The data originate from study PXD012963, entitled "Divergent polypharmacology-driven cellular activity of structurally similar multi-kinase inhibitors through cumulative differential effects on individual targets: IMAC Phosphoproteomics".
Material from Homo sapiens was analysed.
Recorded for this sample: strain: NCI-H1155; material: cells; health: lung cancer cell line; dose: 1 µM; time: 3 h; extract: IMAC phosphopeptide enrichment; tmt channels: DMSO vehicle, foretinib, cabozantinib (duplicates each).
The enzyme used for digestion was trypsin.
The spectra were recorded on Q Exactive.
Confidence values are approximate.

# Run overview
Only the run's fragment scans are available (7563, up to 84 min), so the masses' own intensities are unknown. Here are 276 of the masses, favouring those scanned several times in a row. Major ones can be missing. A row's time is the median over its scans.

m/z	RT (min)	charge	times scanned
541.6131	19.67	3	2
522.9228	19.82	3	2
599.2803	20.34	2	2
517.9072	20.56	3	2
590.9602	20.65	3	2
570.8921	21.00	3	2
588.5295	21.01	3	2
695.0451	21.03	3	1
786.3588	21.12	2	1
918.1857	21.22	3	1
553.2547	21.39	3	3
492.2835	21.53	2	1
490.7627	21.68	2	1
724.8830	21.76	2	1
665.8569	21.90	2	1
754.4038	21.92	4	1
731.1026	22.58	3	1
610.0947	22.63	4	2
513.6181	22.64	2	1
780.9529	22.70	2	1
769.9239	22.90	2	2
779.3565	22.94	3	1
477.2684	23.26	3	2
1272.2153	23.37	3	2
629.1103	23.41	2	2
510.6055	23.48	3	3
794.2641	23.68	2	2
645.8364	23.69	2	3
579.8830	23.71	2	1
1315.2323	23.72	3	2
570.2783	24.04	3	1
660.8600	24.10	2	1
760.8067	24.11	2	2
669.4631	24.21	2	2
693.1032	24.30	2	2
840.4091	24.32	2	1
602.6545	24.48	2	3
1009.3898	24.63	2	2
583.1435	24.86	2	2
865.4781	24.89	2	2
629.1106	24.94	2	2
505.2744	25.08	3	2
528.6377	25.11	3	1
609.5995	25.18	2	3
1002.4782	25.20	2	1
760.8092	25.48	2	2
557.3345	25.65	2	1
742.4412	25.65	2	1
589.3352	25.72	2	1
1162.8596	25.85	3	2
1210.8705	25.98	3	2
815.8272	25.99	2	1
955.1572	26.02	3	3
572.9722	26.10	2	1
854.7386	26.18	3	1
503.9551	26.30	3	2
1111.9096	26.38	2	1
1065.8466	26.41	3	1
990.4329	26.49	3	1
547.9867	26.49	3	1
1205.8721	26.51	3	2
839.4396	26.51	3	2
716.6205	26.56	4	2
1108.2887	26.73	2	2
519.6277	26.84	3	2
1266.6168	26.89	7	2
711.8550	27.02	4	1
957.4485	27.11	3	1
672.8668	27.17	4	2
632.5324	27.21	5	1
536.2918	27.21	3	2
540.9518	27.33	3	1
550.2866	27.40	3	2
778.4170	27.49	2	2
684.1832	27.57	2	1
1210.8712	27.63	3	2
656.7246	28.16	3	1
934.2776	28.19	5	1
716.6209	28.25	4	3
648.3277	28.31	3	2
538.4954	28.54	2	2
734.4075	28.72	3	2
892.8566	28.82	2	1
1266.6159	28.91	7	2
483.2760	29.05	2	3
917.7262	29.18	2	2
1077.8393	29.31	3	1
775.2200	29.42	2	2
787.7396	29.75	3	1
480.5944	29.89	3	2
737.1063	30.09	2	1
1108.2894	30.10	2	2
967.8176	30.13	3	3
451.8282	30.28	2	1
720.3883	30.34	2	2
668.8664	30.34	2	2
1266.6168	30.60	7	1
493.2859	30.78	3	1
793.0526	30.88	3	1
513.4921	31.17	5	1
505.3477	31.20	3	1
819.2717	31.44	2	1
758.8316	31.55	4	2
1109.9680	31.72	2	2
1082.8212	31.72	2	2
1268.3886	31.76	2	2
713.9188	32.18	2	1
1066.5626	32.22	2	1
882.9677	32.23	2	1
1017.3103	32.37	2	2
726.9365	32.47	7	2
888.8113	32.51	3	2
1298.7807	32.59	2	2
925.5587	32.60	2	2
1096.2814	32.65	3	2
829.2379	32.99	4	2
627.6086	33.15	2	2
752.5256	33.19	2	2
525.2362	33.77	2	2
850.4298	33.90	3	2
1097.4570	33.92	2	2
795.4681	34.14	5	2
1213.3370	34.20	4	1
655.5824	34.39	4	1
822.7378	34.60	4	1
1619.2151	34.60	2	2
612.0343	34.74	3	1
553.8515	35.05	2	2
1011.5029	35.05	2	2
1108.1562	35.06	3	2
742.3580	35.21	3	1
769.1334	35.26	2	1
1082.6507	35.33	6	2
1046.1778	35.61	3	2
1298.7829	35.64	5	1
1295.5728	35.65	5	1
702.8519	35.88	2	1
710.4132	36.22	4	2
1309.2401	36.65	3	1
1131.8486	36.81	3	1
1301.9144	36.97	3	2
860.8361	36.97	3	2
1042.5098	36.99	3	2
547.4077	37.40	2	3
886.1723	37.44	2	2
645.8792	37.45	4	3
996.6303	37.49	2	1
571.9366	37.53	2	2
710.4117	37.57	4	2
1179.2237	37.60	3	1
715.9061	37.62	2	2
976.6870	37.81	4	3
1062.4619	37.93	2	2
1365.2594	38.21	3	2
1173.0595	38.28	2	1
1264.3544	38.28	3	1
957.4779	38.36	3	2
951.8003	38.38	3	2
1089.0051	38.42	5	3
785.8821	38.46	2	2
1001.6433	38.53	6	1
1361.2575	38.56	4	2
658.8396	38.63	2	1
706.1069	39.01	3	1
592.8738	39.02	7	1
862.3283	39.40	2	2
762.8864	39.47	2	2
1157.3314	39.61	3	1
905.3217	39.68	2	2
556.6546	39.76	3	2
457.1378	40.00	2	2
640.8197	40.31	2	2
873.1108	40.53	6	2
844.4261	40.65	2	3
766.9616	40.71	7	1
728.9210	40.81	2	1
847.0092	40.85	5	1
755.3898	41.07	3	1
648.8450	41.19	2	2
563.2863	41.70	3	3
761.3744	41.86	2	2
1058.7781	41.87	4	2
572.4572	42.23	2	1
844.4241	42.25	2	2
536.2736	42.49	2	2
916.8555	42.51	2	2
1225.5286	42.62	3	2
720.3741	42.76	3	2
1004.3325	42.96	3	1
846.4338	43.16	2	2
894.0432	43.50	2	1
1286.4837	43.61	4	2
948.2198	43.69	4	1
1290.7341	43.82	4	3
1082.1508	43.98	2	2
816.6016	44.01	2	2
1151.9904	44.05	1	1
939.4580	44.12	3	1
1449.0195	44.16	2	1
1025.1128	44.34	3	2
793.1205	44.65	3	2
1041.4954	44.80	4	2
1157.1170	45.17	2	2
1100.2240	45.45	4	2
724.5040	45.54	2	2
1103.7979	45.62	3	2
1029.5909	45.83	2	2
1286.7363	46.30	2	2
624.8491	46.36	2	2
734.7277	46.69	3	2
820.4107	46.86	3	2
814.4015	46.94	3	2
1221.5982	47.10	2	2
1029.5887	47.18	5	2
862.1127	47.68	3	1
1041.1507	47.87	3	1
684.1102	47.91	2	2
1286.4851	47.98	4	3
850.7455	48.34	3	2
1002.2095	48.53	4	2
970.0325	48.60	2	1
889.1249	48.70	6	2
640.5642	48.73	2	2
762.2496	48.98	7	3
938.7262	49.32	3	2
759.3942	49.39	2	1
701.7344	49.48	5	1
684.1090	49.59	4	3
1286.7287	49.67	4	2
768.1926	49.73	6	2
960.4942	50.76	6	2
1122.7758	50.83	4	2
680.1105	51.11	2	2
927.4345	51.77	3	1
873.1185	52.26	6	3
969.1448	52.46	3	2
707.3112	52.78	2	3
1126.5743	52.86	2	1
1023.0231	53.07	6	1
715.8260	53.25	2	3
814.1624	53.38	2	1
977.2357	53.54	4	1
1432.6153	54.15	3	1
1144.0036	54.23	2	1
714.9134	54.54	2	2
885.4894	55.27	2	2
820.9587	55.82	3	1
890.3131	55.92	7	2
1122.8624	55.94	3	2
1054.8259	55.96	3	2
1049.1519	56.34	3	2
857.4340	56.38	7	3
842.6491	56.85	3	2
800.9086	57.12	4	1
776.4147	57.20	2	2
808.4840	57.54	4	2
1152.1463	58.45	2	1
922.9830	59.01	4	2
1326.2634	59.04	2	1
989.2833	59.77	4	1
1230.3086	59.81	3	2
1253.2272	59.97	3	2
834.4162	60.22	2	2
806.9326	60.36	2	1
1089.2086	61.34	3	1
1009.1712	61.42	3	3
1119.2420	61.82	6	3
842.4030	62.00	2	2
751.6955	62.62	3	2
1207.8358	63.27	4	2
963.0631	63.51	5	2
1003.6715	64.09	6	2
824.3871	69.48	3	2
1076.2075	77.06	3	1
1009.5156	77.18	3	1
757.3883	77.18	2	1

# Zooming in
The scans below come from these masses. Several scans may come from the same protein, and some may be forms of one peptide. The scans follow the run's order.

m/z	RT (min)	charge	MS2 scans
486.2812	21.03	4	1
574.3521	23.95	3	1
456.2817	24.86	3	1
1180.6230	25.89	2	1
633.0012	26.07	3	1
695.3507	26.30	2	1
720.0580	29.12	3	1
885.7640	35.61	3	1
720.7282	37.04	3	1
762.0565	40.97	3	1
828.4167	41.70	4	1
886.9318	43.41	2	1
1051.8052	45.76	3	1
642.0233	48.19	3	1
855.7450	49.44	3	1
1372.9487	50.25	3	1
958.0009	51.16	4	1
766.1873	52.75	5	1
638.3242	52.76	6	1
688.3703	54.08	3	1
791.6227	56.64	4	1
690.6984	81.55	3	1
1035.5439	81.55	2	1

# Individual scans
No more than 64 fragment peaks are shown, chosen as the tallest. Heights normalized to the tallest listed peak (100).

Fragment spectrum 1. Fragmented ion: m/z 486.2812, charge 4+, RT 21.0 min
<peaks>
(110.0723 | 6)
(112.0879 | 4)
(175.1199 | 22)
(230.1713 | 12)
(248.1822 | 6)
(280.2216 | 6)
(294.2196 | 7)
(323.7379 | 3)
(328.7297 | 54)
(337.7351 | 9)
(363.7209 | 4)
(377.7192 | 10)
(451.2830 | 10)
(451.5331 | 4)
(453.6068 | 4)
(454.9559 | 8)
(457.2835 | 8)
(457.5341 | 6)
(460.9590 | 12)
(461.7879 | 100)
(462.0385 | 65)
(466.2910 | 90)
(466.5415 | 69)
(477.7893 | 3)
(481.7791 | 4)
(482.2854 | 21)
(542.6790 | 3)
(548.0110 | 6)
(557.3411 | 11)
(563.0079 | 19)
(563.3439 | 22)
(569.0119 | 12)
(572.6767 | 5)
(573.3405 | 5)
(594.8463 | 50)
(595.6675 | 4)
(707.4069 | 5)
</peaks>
Annotated peaks: y1 = 175.1199, y4 = 482.2854, y6^2 = 477.7893, y8^2 = 594.8463, b1^2 = 294.2196, b2^2 = 377.7192, b2-98^2 = 328.7297, precursor-98^4 = 461.7879, precursor-18^4 = 481.7791, PHK(+229.16)D internal = 707.4069, Imm-H = 110.0723, Imm-R-17 = 112.0879, cleaved tag = 230.1713, precursor-98^4+i = 462.0385
Plausible peptides: {"(+229.16)-K(+229.16)S(+79.97)PHK(+229.16)DLGHR": "near certain"}
Source protein: UBX domain-containing protein 7 (UBXN7, O94888)

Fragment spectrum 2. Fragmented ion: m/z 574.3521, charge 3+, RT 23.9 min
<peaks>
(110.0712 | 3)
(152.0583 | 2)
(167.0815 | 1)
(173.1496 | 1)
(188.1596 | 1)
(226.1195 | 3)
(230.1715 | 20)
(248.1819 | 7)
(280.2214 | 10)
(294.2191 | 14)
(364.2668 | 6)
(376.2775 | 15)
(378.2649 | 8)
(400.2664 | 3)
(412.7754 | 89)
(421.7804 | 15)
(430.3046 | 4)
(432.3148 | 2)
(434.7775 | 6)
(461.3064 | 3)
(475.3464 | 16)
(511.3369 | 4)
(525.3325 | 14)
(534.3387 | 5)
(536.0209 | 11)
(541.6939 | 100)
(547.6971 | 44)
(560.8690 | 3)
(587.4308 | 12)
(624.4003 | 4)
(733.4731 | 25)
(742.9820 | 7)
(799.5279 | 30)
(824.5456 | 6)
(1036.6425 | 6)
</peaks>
Annotated peaks: y1 = 376.2775, y2 = 475.3464, y5 = 799.5279, y5^2 = 400.2664, b1 = 587.4308, b1^2 = 294.2191, b3^2 = 378.2649, y6-98^2 = 434.7775, y8-98 = 1036.6425, b4-98 = 824.5456, b4-98^2 = 412.7754, b5-98^2 = 461.3064, b6-98^2 = 525.3325, b8-98^2 = 624.4003, precursor-98^3 = 541.6939, PQ internal = 226.1195, cleaved tag = 230.1715
Plausible peptides: {"(+229.16)-K(+229.16)PAS(+79.97)PQVVK(+229.16)": "near certain"}
Source protein: G protein-regulated inducer of neurite outgrowth 3 (GPRIN3, Q6ZVF9)

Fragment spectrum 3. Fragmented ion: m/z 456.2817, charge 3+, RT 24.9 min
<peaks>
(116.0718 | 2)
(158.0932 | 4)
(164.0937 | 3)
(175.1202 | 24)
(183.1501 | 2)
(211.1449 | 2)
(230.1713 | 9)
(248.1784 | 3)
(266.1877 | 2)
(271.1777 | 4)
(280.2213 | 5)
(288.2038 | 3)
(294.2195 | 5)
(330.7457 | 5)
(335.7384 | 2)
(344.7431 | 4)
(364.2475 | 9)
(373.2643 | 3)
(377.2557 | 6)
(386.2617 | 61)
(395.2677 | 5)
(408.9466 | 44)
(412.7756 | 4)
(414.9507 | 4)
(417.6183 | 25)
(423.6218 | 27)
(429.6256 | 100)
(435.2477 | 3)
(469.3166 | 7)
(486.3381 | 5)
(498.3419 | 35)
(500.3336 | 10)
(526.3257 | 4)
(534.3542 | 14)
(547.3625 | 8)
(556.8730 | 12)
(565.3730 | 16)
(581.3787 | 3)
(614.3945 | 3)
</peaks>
Annotated peaks: y1 = 175.1202, y2 = 288.2038, y4 = 498.3419, b1^2 = 294.2195, b2^2 = 344.7431, b3^2 = 435.2477, y1-17 = 158.0932, y2-17 = 271.1777, y5-98 = 581.3787, b2-18^2 = 335.7384, b3-98^2 = 386.2617, precursor-98^3 = 423.6218, cleaved tag = 230.1713
Plausible peptides: {"(+229.16)-K(+229.16)TT(+79.97)PILR": "very likely"}
Source protein: Condensin complex subunit 1 (NCAPD2, Q15021)

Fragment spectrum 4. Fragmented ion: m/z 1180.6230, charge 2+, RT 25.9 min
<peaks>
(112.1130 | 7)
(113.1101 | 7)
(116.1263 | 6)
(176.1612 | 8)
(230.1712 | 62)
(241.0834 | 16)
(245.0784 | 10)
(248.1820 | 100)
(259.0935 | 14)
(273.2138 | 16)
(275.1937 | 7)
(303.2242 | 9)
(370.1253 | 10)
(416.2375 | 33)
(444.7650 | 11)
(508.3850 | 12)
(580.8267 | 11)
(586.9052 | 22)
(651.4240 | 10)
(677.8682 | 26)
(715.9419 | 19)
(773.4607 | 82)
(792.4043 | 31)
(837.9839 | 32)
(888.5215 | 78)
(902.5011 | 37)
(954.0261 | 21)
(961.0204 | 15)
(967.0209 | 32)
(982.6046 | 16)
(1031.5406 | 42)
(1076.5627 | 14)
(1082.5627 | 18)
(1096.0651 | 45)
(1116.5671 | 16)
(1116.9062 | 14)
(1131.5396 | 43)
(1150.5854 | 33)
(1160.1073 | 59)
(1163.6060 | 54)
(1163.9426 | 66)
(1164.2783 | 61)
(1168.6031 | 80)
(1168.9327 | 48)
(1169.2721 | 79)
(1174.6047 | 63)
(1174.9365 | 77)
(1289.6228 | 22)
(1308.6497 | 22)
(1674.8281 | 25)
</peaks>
Annotated peaks: no assignments
Plausible peptides: unknown

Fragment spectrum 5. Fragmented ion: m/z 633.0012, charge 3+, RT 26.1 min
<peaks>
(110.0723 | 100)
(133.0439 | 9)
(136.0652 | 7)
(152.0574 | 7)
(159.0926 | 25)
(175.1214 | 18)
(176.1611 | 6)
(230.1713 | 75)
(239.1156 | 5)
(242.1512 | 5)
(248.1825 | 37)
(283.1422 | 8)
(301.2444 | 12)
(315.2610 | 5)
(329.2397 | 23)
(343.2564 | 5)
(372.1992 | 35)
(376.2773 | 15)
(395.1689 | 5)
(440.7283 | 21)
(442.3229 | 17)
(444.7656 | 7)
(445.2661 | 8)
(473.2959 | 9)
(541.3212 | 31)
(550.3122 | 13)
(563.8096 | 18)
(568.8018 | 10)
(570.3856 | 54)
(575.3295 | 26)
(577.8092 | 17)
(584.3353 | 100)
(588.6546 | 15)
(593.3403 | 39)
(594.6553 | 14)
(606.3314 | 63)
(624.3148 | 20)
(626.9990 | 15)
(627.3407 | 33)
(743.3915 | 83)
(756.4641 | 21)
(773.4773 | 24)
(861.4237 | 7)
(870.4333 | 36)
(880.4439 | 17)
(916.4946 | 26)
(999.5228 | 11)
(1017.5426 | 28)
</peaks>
Annotated peaks: y3 = 606.3314, y4 = 743.3915, y4^2 = 372.1992, y5 = 880.4439, y5^2 = 440.7283, b1 = 329.2397, b2 = 442.3229, b3 = 570.3856, b4 = 756.4641, b5 = 916.4946, b6 = 1017.5426, b7^2 = 577.8092, b6-18 = 999.5228, b7-18^2 = 568.8018, a1 = 301.2444, precursor-18^3 = 626.9990, TH internal = 239.1156, IQ internal = 242.1512, K(+229.16)D internal = 473.2959, Imm-H = 110.0723, Imm-C(cam) = 133.0439, Imm-W = 159.0926, cleaved tag = 230.1713
Plausible peptides: {"(+229.16)-VIQWC(+57.02)THHK(+229.16)DD": "near certain"}
Source protein: S-phase kinase-associated protein 1 (SKP1, P63208)

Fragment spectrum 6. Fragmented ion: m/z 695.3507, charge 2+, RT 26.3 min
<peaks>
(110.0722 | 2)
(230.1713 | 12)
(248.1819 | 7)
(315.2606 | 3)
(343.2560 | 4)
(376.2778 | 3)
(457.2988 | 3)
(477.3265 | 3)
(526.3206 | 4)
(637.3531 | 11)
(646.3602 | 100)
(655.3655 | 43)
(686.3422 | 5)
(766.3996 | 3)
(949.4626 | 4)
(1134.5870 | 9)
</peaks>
Annotated peaks: y1 = 376.2778, y2 = 477.3265, y4 = 766.3996, b1 = 343.2560, b2 = 457.2988, y6-98 = 949.4626, b3-98 = 526.3206, a1 = 315.2606, precursor-98^2 = 646.3602, precursor-18^2 = 686.3422, cleaved tag = 230.1713
Plausible peptides: {"(+229.16)-LNS(+79.97)C(+57.02)ETK(+229.16)": "near certain"}
Source protein: Calmodulin-regulated spectrin-associated protein 1 (CAMSAP1, Q5T5Y3)

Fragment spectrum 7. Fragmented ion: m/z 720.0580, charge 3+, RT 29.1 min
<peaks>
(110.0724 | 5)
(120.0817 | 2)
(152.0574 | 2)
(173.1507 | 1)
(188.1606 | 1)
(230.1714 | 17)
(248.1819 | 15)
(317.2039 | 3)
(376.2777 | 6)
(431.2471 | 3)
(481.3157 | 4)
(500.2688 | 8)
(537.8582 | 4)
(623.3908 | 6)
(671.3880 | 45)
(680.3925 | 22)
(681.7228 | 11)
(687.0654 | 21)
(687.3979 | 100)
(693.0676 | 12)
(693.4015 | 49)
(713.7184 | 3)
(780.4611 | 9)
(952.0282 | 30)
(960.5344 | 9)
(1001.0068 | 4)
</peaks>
Annotated peaks: y1 = 376.2777, y5^2 = 481.3157, y6^2 = 537.8582, y8^2 = 623.3908, y10^2 = 780.4611, b1 = 317.2039, b2 = 431.2471, b3-98 = 500.2688, precursor-98^3 = 687.0654, precursor-18^3 = 713.7184, cleaved tag = 230.1714, precursor-98^3+i = 687.3979
Plausible peptides: {"(+229.16)-SNS(+79.97)WQGNLGGNK(+229.16)K(+229.16) at M+1": "very likely"}
Source protein: Isoform 2 of Disintegrin and metalloproteinase domain-containing protein 22 (ADAM22, Q9P0K1-2) (or a close relative)

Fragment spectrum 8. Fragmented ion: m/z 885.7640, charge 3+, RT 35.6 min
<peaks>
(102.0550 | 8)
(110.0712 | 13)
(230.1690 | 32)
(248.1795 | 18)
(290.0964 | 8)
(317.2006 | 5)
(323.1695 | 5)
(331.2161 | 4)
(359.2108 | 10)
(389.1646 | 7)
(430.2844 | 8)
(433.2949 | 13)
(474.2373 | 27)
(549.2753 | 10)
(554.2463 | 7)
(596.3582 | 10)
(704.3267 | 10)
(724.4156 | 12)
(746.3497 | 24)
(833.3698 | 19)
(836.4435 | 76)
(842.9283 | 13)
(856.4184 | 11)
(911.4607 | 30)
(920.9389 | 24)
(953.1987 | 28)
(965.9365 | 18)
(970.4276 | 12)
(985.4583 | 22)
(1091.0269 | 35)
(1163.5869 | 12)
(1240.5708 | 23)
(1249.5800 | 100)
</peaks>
Annotated peaks: y2 = 433.2949, y3 = 596.3582, y4 = 724.4156, y7 = 1163.5869, y11^2 = 842.9283, y12^2 = 911.4607, y15^2 = 1091.0269, b1 = 359.2108, b2 = 474.2373, b4 = 704.3267, b5 = 833.3698, b6 = 970.4276, b7^2 = 554.2463, b10^2 = 746.3497, b13^2 = 965.9365, a1 = 331.2161, Imm-E = 102.0550, Imm-H = 110.0712, cleaved tag = 230.1690
Plausible peptides: {"(+229.16)-EDTEEHHLRDYFEQYGK(+229.16) at M+1": "very likely"}
Source protein: Heterogeneous nuclear ribonucleoprotein A1 (HNRNPA1, P09651) (or a close relative)

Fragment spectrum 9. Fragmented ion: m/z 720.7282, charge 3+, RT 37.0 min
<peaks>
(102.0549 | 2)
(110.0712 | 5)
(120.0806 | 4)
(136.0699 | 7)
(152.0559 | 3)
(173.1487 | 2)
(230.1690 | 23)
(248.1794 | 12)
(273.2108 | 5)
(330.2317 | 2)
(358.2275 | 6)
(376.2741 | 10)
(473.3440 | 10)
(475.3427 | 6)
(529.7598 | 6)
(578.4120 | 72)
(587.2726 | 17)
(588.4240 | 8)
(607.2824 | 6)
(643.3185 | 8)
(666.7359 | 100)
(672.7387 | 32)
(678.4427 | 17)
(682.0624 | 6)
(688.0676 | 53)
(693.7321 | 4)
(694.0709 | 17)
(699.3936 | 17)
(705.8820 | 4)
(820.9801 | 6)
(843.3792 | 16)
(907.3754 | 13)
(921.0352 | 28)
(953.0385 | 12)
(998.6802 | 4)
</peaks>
Annotated peaks: y1 = 376.2741, y2 = 475.3427, y3 = 588.4240, y4^2 = 473.3440, y6^2 = 578.4120, b1 = 358.2275, y8-98^2 = 678.4427, b4-64 = 643.3185, b6-98 = 907.3754, a1 = 330.2317, precursor-98^3 = 688.0676, precursor-64^3 = 699.3936, cleaved tag = 230.1690
Plausible peptides: {"(+229.16)-QSM(+15.99)DMS(+79.97)PIK(+229.16)IVK(+229.16)": "very likely"}
Source protein: ATP-dependent RNA helicase DHX8 (DHX8, Q14562)

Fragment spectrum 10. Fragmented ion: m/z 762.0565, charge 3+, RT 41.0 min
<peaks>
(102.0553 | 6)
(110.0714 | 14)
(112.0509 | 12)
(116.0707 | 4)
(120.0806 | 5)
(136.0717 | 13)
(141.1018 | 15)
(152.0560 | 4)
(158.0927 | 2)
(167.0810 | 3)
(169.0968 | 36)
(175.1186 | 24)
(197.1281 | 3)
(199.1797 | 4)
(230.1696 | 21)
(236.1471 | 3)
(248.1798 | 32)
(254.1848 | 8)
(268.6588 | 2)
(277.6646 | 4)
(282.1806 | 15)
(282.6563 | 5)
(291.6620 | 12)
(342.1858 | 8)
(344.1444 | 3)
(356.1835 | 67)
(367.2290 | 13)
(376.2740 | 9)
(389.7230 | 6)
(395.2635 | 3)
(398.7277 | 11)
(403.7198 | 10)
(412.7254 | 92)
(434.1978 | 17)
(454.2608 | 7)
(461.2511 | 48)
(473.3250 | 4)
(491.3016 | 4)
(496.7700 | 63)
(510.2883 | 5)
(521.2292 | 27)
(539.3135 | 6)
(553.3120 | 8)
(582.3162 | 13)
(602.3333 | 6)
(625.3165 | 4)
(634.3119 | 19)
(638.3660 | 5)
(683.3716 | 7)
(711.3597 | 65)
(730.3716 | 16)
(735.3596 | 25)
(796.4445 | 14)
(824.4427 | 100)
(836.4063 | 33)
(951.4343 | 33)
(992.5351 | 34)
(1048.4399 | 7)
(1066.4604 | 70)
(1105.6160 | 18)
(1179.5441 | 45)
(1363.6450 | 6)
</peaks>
Annotated peaks: y1 = 175.1186, y4 = 434.1978, y5 = 521.2292, y6 = 634.3119, y7 = 735.3596, y8 = 836.4063, y9 = 951.4343, y10 = 1066.4604, y11 = 1179.5441, b1 = 367.2290, b2 = 454.2608, b3 = 582.3162, b3^2 = 291.6620, b4 = 711.3597, b4^2 = 356.1835, b5 = 824.4427, b5^2 = 412.7254, b6^2 = 461.2511, b7 = 992.5351, b7^2 = 496.7700, b8 = 1105.6160, b8^2 = 553.3120, y1-17 = 158.0927, b3-18^2 = 282.6563, b5-18^2 = 403.7198, a5 = 796.4445, PA-28 internal = 141.1018, PA internal = 169.0968, LPA internal = 282.1806, LDD internal = 344.1444, LPAI internal = 395.2635, PAILD internal = 510.2883, PAILDD internal = 625.3165, Imm-E = 102.0553, Imm-H = 110.0714, cleaved tag = 230.1696
Plausible peptides: {"(+229.16)-HSQELPAILDDTTLSGSDR": "near certain"}
Source protein: Condensin complex subunit 1 (NCAPD2, Q15021)

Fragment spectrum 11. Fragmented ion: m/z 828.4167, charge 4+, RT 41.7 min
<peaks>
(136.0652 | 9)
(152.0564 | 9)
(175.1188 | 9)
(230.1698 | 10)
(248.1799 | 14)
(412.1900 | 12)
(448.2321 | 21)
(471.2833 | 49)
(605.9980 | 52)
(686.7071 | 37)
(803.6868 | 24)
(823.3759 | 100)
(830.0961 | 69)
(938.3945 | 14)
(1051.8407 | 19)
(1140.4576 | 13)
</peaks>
Annotated peaks: y1 = 175.1188, y3 = 448.2321, y6 = 823.3759, y6^2 = 412.1900, y7 = 938.3945, y9 = 1140.4576, b6^2 = 471.2833, b12^3 = 605.9980, b14^3 = 686.7071, b18^3 = 830.0961, cleaved tag = 230.1698
Plausible peptides: {"(+229.16)-VRVLEDEEGSK(+229.16)DIELSDDPYDC(+57.02)IR": "very likely"}
Source protein: Exosome complex component RRP42 (EXOSC7, Q15024)

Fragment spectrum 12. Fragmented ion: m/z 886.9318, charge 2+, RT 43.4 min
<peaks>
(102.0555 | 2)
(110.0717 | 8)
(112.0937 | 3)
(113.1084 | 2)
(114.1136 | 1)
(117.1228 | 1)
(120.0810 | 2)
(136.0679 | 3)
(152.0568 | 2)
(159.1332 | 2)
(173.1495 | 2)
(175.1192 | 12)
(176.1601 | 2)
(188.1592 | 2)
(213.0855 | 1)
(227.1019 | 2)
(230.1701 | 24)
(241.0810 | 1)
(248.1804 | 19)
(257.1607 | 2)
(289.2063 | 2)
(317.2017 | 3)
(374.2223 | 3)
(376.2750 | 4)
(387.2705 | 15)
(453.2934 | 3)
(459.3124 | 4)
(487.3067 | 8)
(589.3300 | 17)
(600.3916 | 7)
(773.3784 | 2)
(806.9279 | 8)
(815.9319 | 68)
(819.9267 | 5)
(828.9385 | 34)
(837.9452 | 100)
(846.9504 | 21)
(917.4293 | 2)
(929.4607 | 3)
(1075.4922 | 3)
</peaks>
Annotated peaks: y1 = 175.1192, y3 = 387.2705, y5 = 589.3300, b1 = 317.2017, b2 = 374.2223, b3 = 487.3067, b4 = 600.3916, y2-17 = 257.1607, y7-98 = 773.3784, y10-98 = 1075.4922, a1 = 289.2063, a3 = 459.3124, precursor-98^2 = 837.9452, cleaved tag = 230.1701
Plausible peptides: {"(+229.16)-SGLLNSTS(+79.97)DSDLVR": "toss-up", "(+229.16)-SGLLNS(+79.97)TSDSDLVR": "long shot", "(+229.16)-SGLLNST(+79.97)SDSDLVR": "long shot"}
Same sequence; the site is what is uncertain.
Source protein: Voltage-gated inwardly rectifying potassium channel KCNH2 (KCNH2, Q12809)

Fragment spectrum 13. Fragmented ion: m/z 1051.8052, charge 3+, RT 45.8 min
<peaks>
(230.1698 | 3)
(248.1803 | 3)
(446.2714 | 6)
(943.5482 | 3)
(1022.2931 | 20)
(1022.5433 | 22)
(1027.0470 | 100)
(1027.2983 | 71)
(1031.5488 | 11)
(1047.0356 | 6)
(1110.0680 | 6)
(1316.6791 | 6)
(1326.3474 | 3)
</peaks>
Annotated peaks: no assignments
Plausible peptides: not identified

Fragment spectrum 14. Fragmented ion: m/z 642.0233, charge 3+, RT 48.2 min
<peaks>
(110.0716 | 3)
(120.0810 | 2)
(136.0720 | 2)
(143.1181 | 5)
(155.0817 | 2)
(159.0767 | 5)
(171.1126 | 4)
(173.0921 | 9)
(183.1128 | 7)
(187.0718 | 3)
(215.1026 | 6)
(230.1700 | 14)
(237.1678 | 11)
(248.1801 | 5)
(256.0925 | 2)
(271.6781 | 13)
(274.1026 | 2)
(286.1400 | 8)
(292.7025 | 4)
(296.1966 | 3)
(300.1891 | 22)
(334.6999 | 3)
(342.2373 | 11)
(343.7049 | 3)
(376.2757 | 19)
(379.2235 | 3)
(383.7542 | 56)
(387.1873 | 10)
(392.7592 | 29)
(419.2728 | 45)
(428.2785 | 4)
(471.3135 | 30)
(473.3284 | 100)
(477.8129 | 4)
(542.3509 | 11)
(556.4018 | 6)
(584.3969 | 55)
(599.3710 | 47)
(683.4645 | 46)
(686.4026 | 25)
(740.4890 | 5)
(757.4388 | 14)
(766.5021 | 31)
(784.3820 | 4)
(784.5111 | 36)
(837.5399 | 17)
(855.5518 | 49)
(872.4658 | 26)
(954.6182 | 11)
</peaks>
Annotated peaks: y1 = 376.2757, y2 = 473.3284, y2^2 = 237.1678, y5 = 784.3820, b2 = 471.3135, b3 = 584.3969, b4 = 683.4645, b5 = 784.5111, b6 = 855.5518, b7 = 954.6182, y3-98 = 542.3509, y3-98^2 = 271.6781, y4-98 = 599.3710, y4-98^2 = 300.1891, y5-98 = 686.4026, y5-98^2 = 343.7049, y6-98 = 757.4388, y6-98^2 = 379.2235, y7-98 = 872.4658, b5-18 = 766.5021, b6-18 = 837.5399, a3 = 556.4018, AV-28 internal = 143.1181, TA-18 internal = 155.0817, AS internal = 159.0767, AV internal = 171.1126, TA internal = 173.0921, DA internal = 187.0718, VD internal = 215.1026, DAS-18 internal = 256.0925, DAS internal = 274.1026, AVD internal = 286.1400, TAVD internal = 387.1873, cleaved tag = 230.1700
Plausible peptides: {"(+229.16)-IQIVTAVDASGS(+79.97)PK(+229.16)": "near certain"}
Source protein: Nuclear receptor subfamily 2 group C member 2 (NR2C2, P49116)

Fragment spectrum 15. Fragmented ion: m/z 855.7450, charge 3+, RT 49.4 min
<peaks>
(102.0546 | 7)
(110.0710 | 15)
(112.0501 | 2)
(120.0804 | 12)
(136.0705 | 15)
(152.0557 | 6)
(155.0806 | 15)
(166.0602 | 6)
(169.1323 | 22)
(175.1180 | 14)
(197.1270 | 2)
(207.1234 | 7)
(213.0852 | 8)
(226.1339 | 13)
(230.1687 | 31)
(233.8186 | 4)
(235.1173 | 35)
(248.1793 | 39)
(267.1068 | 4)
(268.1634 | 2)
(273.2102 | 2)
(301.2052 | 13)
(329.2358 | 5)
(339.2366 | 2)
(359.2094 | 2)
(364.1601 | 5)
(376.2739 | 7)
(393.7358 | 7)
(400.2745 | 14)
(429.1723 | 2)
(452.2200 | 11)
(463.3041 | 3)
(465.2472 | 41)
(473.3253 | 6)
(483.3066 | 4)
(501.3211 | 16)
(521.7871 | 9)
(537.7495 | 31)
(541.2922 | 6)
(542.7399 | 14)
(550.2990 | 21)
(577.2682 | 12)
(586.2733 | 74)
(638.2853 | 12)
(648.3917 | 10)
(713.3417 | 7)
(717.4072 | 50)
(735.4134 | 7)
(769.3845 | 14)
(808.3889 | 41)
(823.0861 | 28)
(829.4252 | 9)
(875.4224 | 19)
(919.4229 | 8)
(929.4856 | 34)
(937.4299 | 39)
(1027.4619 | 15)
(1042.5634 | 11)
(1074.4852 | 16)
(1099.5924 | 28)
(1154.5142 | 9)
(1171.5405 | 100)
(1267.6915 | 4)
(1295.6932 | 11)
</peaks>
Annotated peaks: y1 = 175.1180, y3 = 452.2200, y5 = 638.2853, y7 = 808.3889, y8 = 937.4299, y9 = 1074.4852, y9^2 = 537.7495, y10 = 1171.5405, y10^2 = 586.2733, y14^2 = 769.3845, y16^2 = 875.4224, b1 = 301.2052, b2 = 400.2745, b3 = 501.3211, b4 = 648.3917, b7 = 1027.4619, y8-18 = 919.4229, y10-17 = 1154.5142, y10-18^2 = 577.2682, b3-18 = 483.3066, b5-98 = 717.4072, b7-98 = 929.4856, b8-98 = 1042.5634, b9-98 = 1099.5924, a1 = 273.2102, a3 = 473.3253, GP internal = 155.0806, PV-28 internal = 169.1323, PV internal = 197.1270, PH-28 internal = 207.1234, PD internal = 213.0852, PH internal = 235.1173, HE internal = 267.1068, LGP internal = 268.1634, PHE internal = 364.1601, Imm-E = 102.0546, Imm-H = 110.0710, Imm-F = 120.0804, cleaved tag = 230.1687
Plausible peptides: {"(+229.16)-AVTFS(+79.97)PDLGPVPHEGLGEYNR at M+1": "near certain"}
Source protein: Calmodulin-regulated spectrin-associated protein 3 (CAMSAP3, Q9P1Y5)

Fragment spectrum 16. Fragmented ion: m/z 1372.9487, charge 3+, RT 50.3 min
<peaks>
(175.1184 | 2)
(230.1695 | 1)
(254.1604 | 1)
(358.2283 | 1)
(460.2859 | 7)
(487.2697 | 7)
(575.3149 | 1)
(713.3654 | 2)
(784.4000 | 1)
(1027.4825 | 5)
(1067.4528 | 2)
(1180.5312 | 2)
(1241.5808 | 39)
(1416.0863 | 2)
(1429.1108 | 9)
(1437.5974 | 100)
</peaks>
Annotated peaks: y1 = 175.1184, y4 = 460.2859, y5 = 575.3149, b2 = 358.2283, b3 = 487.2697, b5 = 713.3654, b6 = 784.4000, b8 = 1027.4825, b10 = 1241.5808, y23-17^2 = 1429.1108, PR internal = 254.1604, cleaved tag = 230.1695
Plausible peptides: {"(+229.16)-GAEPEAQDVDPRPEAEEEELPWC(+57.02)C(+57.02)IC(+57.02)NEDATLR at M+2": "likely", "(+229.16)-GAEPEAQDVDPRPEAEEEELPWC(+57.02)C(+57.02)IC(+57.02)N(+0.98)EDATLR at M+1": "long shot"}
The 1 Da shift has two readings: isotope or deamidation.
Source protein: Abscission/NoCut checkpoint regulator (ZFYVE19, Q96K21)

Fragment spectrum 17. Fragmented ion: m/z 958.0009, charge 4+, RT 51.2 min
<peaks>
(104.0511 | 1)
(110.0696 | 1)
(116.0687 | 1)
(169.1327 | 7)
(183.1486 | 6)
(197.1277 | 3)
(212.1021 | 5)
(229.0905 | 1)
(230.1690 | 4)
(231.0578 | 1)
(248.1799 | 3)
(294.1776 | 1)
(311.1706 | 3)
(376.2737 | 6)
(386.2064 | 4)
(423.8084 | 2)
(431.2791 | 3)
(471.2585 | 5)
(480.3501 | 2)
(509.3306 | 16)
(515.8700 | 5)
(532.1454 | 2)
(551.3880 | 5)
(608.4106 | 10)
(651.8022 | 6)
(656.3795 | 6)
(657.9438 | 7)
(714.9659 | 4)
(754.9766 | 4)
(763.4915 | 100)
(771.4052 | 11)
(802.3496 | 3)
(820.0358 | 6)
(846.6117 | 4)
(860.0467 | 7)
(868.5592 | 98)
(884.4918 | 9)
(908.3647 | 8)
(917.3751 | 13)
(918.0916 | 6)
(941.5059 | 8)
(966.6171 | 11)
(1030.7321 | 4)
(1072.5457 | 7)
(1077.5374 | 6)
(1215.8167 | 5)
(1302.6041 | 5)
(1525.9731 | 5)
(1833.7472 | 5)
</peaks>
Annotated peaks: y1 = 376.2737, y3 = 846.6117, y3^2 = 423.8084, y4^2 = 480.3501, y5 = 1030.7321, y5^2 = 515.8700, y6^2 = 551.3880, y7 = 1215.8167, y7^2 = 608.4106, y8^2 = 657.9438, y9^2 = 714.9659, y10 = 1525.9731, y10^2 = 763.4915, y10^3 = 509.3306, y11^2 = 820.0358, y12^2 = 868.5592, y13^2 = 918.0916, y14^2 = 966.6171, y10-17^2 = 754.9766, y12-17^2 = 860.0467, b4-64 = 656.3795, b5-64 = 771.4052, b6-64 = 884.4918, b7-64 = 941.5059, b8-64 = 1072.5457, b10-64 = 1302.6041, b15-64 = 1833.7472, PV-28 internal = 169.1327, PV internal = 197.1277, PN internal = 212.1021, DD internal = 231.0578, PVP internal = 294.1776, PNV internal = 311.1706, Imm-M = 104.0511, cleaved tag = 230.1690
Plausible peptides: {"(+229.16)-TM(+15.99)LEDLGMDDEGDDDPVPLPNVNAAILK(+229.16)K(+229.16)": "toss-up", "(+229.16)-TMLEDLGM(+15.99)DDEGDDDPVPLPNVNAAILK(+229.16)K(+229.16)": "long shot"}
Same sequence; the site is what is uncertain.
Source protein: S-phase kinase-associated protein 1 (SKP1, P63208)

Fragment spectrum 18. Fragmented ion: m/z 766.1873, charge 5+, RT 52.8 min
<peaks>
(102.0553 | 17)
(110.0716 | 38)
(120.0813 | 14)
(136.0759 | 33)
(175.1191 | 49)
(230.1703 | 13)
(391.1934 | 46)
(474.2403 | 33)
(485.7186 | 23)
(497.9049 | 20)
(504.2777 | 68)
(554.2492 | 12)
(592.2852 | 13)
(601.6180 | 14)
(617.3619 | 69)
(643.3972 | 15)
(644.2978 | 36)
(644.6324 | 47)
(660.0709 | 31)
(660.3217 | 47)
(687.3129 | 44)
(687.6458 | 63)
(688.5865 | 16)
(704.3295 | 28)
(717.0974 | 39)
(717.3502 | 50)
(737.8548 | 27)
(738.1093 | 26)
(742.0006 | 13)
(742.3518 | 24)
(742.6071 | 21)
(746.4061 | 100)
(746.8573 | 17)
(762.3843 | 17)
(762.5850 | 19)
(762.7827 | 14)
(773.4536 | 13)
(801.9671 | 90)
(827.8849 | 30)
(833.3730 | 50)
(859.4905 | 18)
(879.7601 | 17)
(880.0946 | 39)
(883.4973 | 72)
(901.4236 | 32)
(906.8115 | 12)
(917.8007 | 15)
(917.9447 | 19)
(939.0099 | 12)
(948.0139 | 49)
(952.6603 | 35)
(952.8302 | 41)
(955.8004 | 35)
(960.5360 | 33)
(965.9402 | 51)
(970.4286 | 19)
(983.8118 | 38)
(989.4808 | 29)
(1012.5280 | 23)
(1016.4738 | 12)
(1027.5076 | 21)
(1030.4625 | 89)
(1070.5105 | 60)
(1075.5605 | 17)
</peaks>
Annotated peaks: y1 = 175.1191, y3 = 391.1934, y4 = 504.2777, y5 = 617.3619, y6 = 746.4061, y7 = 859.4905, y8 = 960.5360, y9 = 1075.5605, y11^2 = 773.4536, y12^2 = 801.9671, y13^2 = 883.4973, y14^2 = 948.0139, y20^3 = 906.8115, b2 = 474.2403, b4 = 704.3295, b5 = 833.3730, b6 = 970.4286, b6^2 = 485.7186, b7^2 = 554.2492, b10^3 = 497.9049, b11^2 = 827.8849, b12^2 = 901.4236, b13^2 = 965.9402, b13^3 = 644.2978, b14^2 = 1030.4625, b14^3 = 687.3129, b17^3 = 879.7601, b19^3 = 955.8004, b20^3 = 989.4808, y14-18^2 = 939.0099, precursor-17^5 = 762.3843, GK(+229.16)ID internal = 643.3972, Imm-E = 102.0553, Imm-H = 110.0716, Imm-F = 120.0813, Imm-Y = 136.0759, cleaved tag = 230.1703, b13^3+i = 644.6324, b14^3+i = 687.6458, precursor-17^5+i = 762.5850, precursor-17^5+2i = 762.7827, b17^3+i = 880.0946
Plausible peptides: {"(+229.16)-EDTEEHHLRDYFEEYGK(+229.16)IDTIEIITDR at M+2": "near certain"}
Source protein: Heterogeneous nuclear ribonucleoproteins A2/B1 (HNRNPA2B1, P22626)

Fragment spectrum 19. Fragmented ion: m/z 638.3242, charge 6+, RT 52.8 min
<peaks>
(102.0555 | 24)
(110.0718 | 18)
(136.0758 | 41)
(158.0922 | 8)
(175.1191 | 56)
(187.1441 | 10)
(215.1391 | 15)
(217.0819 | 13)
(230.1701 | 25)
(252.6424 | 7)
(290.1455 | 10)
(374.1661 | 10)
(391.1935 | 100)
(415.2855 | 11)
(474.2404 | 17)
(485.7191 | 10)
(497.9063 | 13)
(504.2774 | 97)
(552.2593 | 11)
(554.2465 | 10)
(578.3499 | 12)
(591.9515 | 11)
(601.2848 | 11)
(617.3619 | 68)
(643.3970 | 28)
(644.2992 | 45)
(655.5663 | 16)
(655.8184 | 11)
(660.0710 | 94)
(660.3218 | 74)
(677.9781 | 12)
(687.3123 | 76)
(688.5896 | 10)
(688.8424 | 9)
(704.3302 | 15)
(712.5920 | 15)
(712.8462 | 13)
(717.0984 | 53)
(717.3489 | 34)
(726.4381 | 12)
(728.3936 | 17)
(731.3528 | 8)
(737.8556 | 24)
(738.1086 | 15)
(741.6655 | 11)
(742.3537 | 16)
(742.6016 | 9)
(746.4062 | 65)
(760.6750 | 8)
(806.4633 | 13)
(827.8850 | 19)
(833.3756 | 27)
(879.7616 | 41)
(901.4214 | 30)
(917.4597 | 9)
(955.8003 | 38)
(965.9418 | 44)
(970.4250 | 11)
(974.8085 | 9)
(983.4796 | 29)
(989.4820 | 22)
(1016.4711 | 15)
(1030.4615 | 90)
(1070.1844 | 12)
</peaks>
Annotated peaks: y1 = 175.1191, y2 = 290.1455, y3 = 391.1935, y4 = 504.2774, y4^2 = 252.6424, y5 = 617.3619, y6 = 746.4062, b2 = 474.2404, b4 = 704.3302, b5 = 833.3756, b6 = 970.4250, b6^2 = 485.7191, b7^2 = 554.2465, b9^2 = 688.8424, b10^3 = 497.9063, b11^2 = 827.8850, b11^3 = 552.2593, b12^2 = 901.4214, b12^3 = 601.2848, b13^2 = 965.9418, b13^3 = 644.2992, b14^2 = 1030.4615, b14^3 = 687.3123, b15^3 = 741.6655, b16^3 = 760.6750, b17^3 = 879.7616, b18^3 = 917.4597, b19^3 = 955.8003, b20^3 = 989.4820, b22^3 = 1070.1844, y1-17 = 158.0922, y3-17 = 374.1661, y6-18 = 728.3936, TI-28 internal = 187.1441, TI internal = 215.1391, DT internal = 217.0819, GK(+229.16) internal = 415.2855, YGK(+229.16) internal = 578.3499, GK(+229.16)ID internal = 643.3970, Imm-E = 102.0555, Imm-H = 110.0718, Imm-Y = 136.0758, cleaved tag = 230.1701
Plausible peptides: {"(+229.16)-EDTEEHHLRDYFEEYGK(+229.16)IDTIEIITDR": "near certain"}
Source protein: Heterogeneous nuclear ribonucleoproteins A2/B1 (HNRNPA2B1, P22626)

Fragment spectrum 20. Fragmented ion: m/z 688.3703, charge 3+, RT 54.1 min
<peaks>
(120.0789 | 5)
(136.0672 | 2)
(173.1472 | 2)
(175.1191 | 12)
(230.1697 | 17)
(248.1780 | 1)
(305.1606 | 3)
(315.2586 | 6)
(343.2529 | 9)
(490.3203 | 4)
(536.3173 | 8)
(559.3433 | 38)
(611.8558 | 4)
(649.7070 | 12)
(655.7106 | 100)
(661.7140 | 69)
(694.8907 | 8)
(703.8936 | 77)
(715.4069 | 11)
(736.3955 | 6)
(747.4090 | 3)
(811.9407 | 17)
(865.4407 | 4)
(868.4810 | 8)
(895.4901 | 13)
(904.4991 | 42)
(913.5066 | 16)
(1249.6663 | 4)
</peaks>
Annotated peaks: y1 = 175.1191, y4 = 536.3173, y6 = 736.3955, y7 = 865.4407, y8^2 = 611.8558, y10^2 = 703.8936, b1 = 343.2529, b2 = 490.3203, y2-17 = 305.1606, y10-18^2 = 694.8907, b3-98 = 559.3433, b9-98^2 = 715.4069, a1 = 315.2586, precursor-98^3 = 655.7106, Imm-F = 120.0789, cleaved tag = 230.1697
Plausible peptides: {"(+229.16)-LFS(+79.97)PSK(+229.16)EAELTFR": "near certain"}
Source protein: Protein cramped-like (CRAMP1, Q96RY5)

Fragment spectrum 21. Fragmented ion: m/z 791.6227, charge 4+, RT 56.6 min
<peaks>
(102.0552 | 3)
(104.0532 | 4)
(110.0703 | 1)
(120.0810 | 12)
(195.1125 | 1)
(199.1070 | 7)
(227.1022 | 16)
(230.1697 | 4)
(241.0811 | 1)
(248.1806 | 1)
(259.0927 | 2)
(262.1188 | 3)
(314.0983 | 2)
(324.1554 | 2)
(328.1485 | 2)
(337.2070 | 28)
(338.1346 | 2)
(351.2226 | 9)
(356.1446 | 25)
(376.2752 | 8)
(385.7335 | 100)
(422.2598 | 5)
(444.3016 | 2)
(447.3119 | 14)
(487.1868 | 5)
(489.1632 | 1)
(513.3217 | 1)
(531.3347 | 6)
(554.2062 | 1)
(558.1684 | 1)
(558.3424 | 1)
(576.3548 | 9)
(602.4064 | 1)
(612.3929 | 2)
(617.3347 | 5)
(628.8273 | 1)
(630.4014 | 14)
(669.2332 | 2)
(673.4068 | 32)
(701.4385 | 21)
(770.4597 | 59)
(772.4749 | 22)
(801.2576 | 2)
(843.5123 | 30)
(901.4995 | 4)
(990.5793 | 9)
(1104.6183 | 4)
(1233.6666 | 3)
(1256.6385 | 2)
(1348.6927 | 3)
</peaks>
Annotated peaks: y4 = 531.3347, y7 = 843.5123, y7^2 = 422.2598, y8 = 990.5793, y9 = 1104.6183, y10 = 1233.6666, y10^2 = 617.3347, y4-18 = 513.3217, Imm-E = 102.0552, Imm-F = 120.0810, cleaved tag = 230.1697
Plausible peptides: {"(+229.16)-NNK(+229.16)FS(+79.97)NPWC(+57.02)Y(+79.97)ENFIQARSLR at M+1": "long shot", "(+229.16)-N(+0.98)NK(+229.16)FS(+79.97)NPWC(+57.02)Y(+79.97)ENFIQARSLR": "long shot", "(+229.16)-NN(+0.98)K(+229.16)FS(+79.97)NPWC(+57.02)Y(+79.97)ENFIQARSLR": "long shot", "(+229.16)-NNK(+229.16)FS(+79.97)N(+0.98)PWC(+57.02)Y(+79.97)ENFIQARSLR": "long shot"}
The 1 Da shift has two readings: isotope or deamidation.
Source protein: ATP-dependent RNA helicase DHX8 (DHX8, Q14562), if the peptide is right

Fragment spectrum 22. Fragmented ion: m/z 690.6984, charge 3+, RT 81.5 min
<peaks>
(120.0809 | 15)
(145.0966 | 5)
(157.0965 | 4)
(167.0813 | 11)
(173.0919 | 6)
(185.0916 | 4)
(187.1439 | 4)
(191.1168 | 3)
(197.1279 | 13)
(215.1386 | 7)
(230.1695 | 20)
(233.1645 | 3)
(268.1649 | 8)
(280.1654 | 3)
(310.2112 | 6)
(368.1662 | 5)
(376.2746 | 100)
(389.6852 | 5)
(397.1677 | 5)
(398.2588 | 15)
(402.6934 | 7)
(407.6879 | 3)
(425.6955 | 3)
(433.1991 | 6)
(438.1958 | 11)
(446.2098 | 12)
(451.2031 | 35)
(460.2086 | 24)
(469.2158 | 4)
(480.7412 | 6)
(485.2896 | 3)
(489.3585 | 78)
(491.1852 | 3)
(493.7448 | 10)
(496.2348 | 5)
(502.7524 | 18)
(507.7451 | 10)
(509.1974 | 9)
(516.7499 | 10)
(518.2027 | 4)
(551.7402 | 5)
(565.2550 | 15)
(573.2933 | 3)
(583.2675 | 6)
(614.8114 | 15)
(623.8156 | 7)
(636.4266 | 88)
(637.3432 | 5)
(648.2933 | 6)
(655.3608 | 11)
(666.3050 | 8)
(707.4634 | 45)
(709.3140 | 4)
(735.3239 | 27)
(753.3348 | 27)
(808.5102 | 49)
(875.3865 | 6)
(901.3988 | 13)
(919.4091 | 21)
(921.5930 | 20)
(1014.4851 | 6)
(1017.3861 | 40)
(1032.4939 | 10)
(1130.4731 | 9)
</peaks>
Annotated peaks: y1 = 376.2746, y2 = 489.3585, y3 = 636.4266, y4 = 707.4634, y5 = 808.5102, y6 = 921.5930, b1 = 397.1677, b2 = 496.2348, b3 = 583.2675, b2-98 = 398.2588, b3-98 = 485.2896, b3-18 = 565.2550, b4-18 = 666.3050, b5-98 = 753.3348, b7-18 = 1017.3861, b8-18 = 1130.4731, TA-28 internal = 145.0966, PS-28 internal = 157.0965, PS-18 internal = 167.0813, TA internal = 173.0919, PS internal = 185.0916, LT-28 internal = 187.1439, LT-18 internal = 197.1279, LT internal = 215.1386, Imm-F = 120.0809, cleaved tag = 230.1695
Plausible peptides: {"(+229.16)-S(+79.97)VSTS(+79.97)PSILTAFLK(+229.16) at M+1": "likely", "(+229.16)-S(+79.97)VST(+79.97)SPSILTAFLK(+229.16) at M+1": "long shot"}
Same sequence; the site is what is uncertain.
Source protein: G protein-regulated inducer of neurite outgrowth 3 (GPRIN3, Q6ZVF9)

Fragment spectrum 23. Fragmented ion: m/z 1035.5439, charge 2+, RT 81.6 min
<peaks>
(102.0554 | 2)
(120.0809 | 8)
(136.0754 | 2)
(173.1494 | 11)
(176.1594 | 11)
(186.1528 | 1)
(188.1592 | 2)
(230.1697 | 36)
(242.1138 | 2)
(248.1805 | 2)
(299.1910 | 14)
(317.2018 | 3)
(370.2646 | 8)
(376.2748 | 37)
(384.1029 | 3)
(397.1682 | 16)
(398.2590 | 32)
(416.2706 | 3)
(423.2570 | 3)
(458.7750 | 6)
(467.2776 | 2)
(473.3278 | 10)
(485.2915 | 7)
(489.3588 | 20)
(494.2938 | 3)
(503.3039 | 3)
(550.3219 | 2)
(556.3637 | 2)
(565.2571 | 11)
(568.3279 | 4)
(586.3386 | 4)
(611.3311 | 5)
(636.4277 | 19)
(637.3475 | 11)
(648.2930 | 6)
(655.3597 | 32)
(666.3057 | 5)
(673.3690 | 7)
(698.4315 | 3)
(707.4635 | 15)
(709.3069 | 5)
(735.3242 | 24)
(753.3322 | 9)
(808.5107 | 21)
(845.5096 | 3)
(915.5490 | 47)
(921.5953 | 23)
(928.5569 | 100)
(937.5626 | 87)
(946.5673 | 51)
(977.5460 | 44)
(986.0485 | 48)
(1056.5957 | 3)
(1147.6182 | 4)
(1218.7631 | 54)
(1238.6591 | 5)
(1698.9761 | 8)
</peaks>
Annotated peaks: y1 = 376.2748, y2 = 489.3588, y3 = 636.4277, y4 = 707.4635, y5 = 808.5107, y6 = 921.5953, y9 = 1218.7631, b1 = 397.1682, b2-98 = 398.2590, b3-98 = 485.2915, b3-18 = 565.2571, b4-98 = 586.3386, b4-18 = 666.3057, b5-98 = 753.3322, precursor-98^2 = 986.0485, Imm-F = 120.0809, cleaved tag = 230.1697
Plausible peptides: {"(+229.16)-S(+79.97)VSTS(+79.97)PSILTAFLK(+229.16) at M+1": "likely", "(+229.16)-SVST(+79.97)S(+79.97)PSILTAFLK(+229.16) at M+1": "long shot"}
Same sequence; the site is what is uncertain.
Source protein: G protein-regulated inducer of neurite outgrowth 3 (GPRIN3, Q6ZVF9)

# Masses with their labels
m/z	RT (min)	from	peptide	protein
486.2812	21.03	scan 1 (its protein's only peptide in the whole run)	(+229.16)-K(+229.16)S(+79.97)PHK(+229.16)DLGHR	UBXN7 (rests on one peptide)
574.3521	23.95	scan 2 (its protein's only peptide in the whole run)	(+229.16)-K(+229.16)PAS(+79.97)PQVVK(+229.16)	GPRIN3 (rests on one peptide)
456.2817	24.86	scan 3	(+229.16)-K(+229.16)TT(+79.97)PILR	NCAPD2
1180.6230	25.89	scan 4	unassigned	-
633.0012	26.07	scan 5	(+229.16)-VIQWC(+57.02)THHK(+229.16)DD	SKP1
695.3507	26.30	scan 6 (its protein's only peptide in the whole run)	(+229.16)-LNS(+79.97)C(+57.02)ETK(+229.16)	CAMSAP1 (rests on one peptide)
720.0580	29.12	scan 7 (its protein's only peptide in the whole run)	(+229.16)-SNS(+79.97)WQGNLGGNK(+229.16)K(+229.16) at M+1	ADAM22 (or a close relative) (rests on one peptide)
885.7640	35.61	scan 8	(+229.16)-EDTEEHHLRDYFEQYGK(+229.16) at M+1	HNRNPA1 (or a close relative)
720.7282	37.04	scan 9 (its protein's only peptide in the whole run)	(+229.16)-QSM(+15.99)DMS(+79.97)PIK(+229.16)IVK(+229.16)	DHX8 (rests on one peptide)
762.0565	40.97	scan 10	(+229.16)-HSQELPAILDDTTLSGSDR	NCAPD2
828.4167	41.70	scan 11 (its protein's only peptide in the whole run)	(+229.16)-VRVLEDEEGSK(+229.16)DIELSDDPYDC(+57.02)IR	EXOSC7 (rests on one peptide)
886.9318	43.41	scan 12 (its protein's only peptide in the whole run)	(+229.16)-SGLLNSTS(+79.97)DSDLVR (site uncertain)	KCNH2 (rests on one peptide)
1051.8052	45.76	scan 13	unassigned	-
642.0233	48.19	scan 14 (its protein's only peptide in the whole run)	(+229.16)-IQIVTAVDASGS(+79.97)PK(+229.16)	NR2C2 (rests on one peptide)
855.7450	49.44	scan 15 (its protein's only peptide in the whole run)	(+229.16)-AVTFS(+79.97)PDLGPVPHEGLGEYNR at M+1	CAMSAP3 (rests on one peptide)
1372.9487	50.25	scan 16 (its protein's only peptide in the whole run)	(+229.16)-GAEPEAQDVDPRPEAEEEELPWC(+57.02)C(+57.02)IC(+57.02)NEDATLR at M+2 (uncertain)	ZFYVE19 (rests on one peptide)
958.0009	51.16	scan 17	(+229.16)-TM(+15.99)LEDLGMDDEGDDDPVPLPNVNAAILK(+229.16)K(+229.16) (site uncertain)	SKP1
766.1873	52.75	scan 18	(+229.16)-EDTEEHHLRDYFEEYGK(+229.16)IDTIEIITDR at M+2	HNRNPA2B1
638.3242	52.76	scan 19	(+229.16)-EDTEEHHLRDYFEEYGK(+229.16)IDTIEIITDR	HNRNPA2B1
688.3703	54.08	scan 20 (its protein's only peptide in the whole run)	(+229.16)-LFS(+79.97)PSK(+229.16)EAELTFR	CRAMP1 (rests on one peptide)
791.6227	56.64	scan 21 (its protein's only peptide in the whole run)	(+229.16)-NNK(+229.16)FS(+79.97)NPWC(+57.02)Y(+79.97)ENFIQARSLR at M+1 (only a guess)	DHX8, if the peptide is right (rests on one peptide)
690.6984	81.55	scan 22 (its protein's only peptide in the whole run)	(+229.16)-S(+79.97)VSTS(+79.97)PSILTAFLK(+229.16) at M+1 (site uncertain)	GPRIN3 (rests on one peptide)
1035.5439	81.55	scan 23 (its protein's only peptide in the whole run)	(+229.16)-S(+79.97)VSTS(+79.97)PSILTAFLK(+229.16) at M+1 (site uncertain)	GPRIN3 (rests on one peptide)

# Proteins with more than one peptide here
- Scans 2, 22 and 23: 2 peptides of G protein-regulated inducer of neurite outgrowth 3 (GPRIN3, Q6ZVF9). These scans cover residues 332-345 and 539-547 of its 776 residues.
- Scans 3 and 10: 2 peptides of Condensin complex subunit 1 (NCAPD2, Q15021). These scans cover residues 92-110 and 1387-1393 of its 1401 residues.
- Scans 5 and 17: 2 peptides of S-phase kinase-associated protein 1 (SKP1, P63208). These scans cover residues 29-68 of its 163 residues.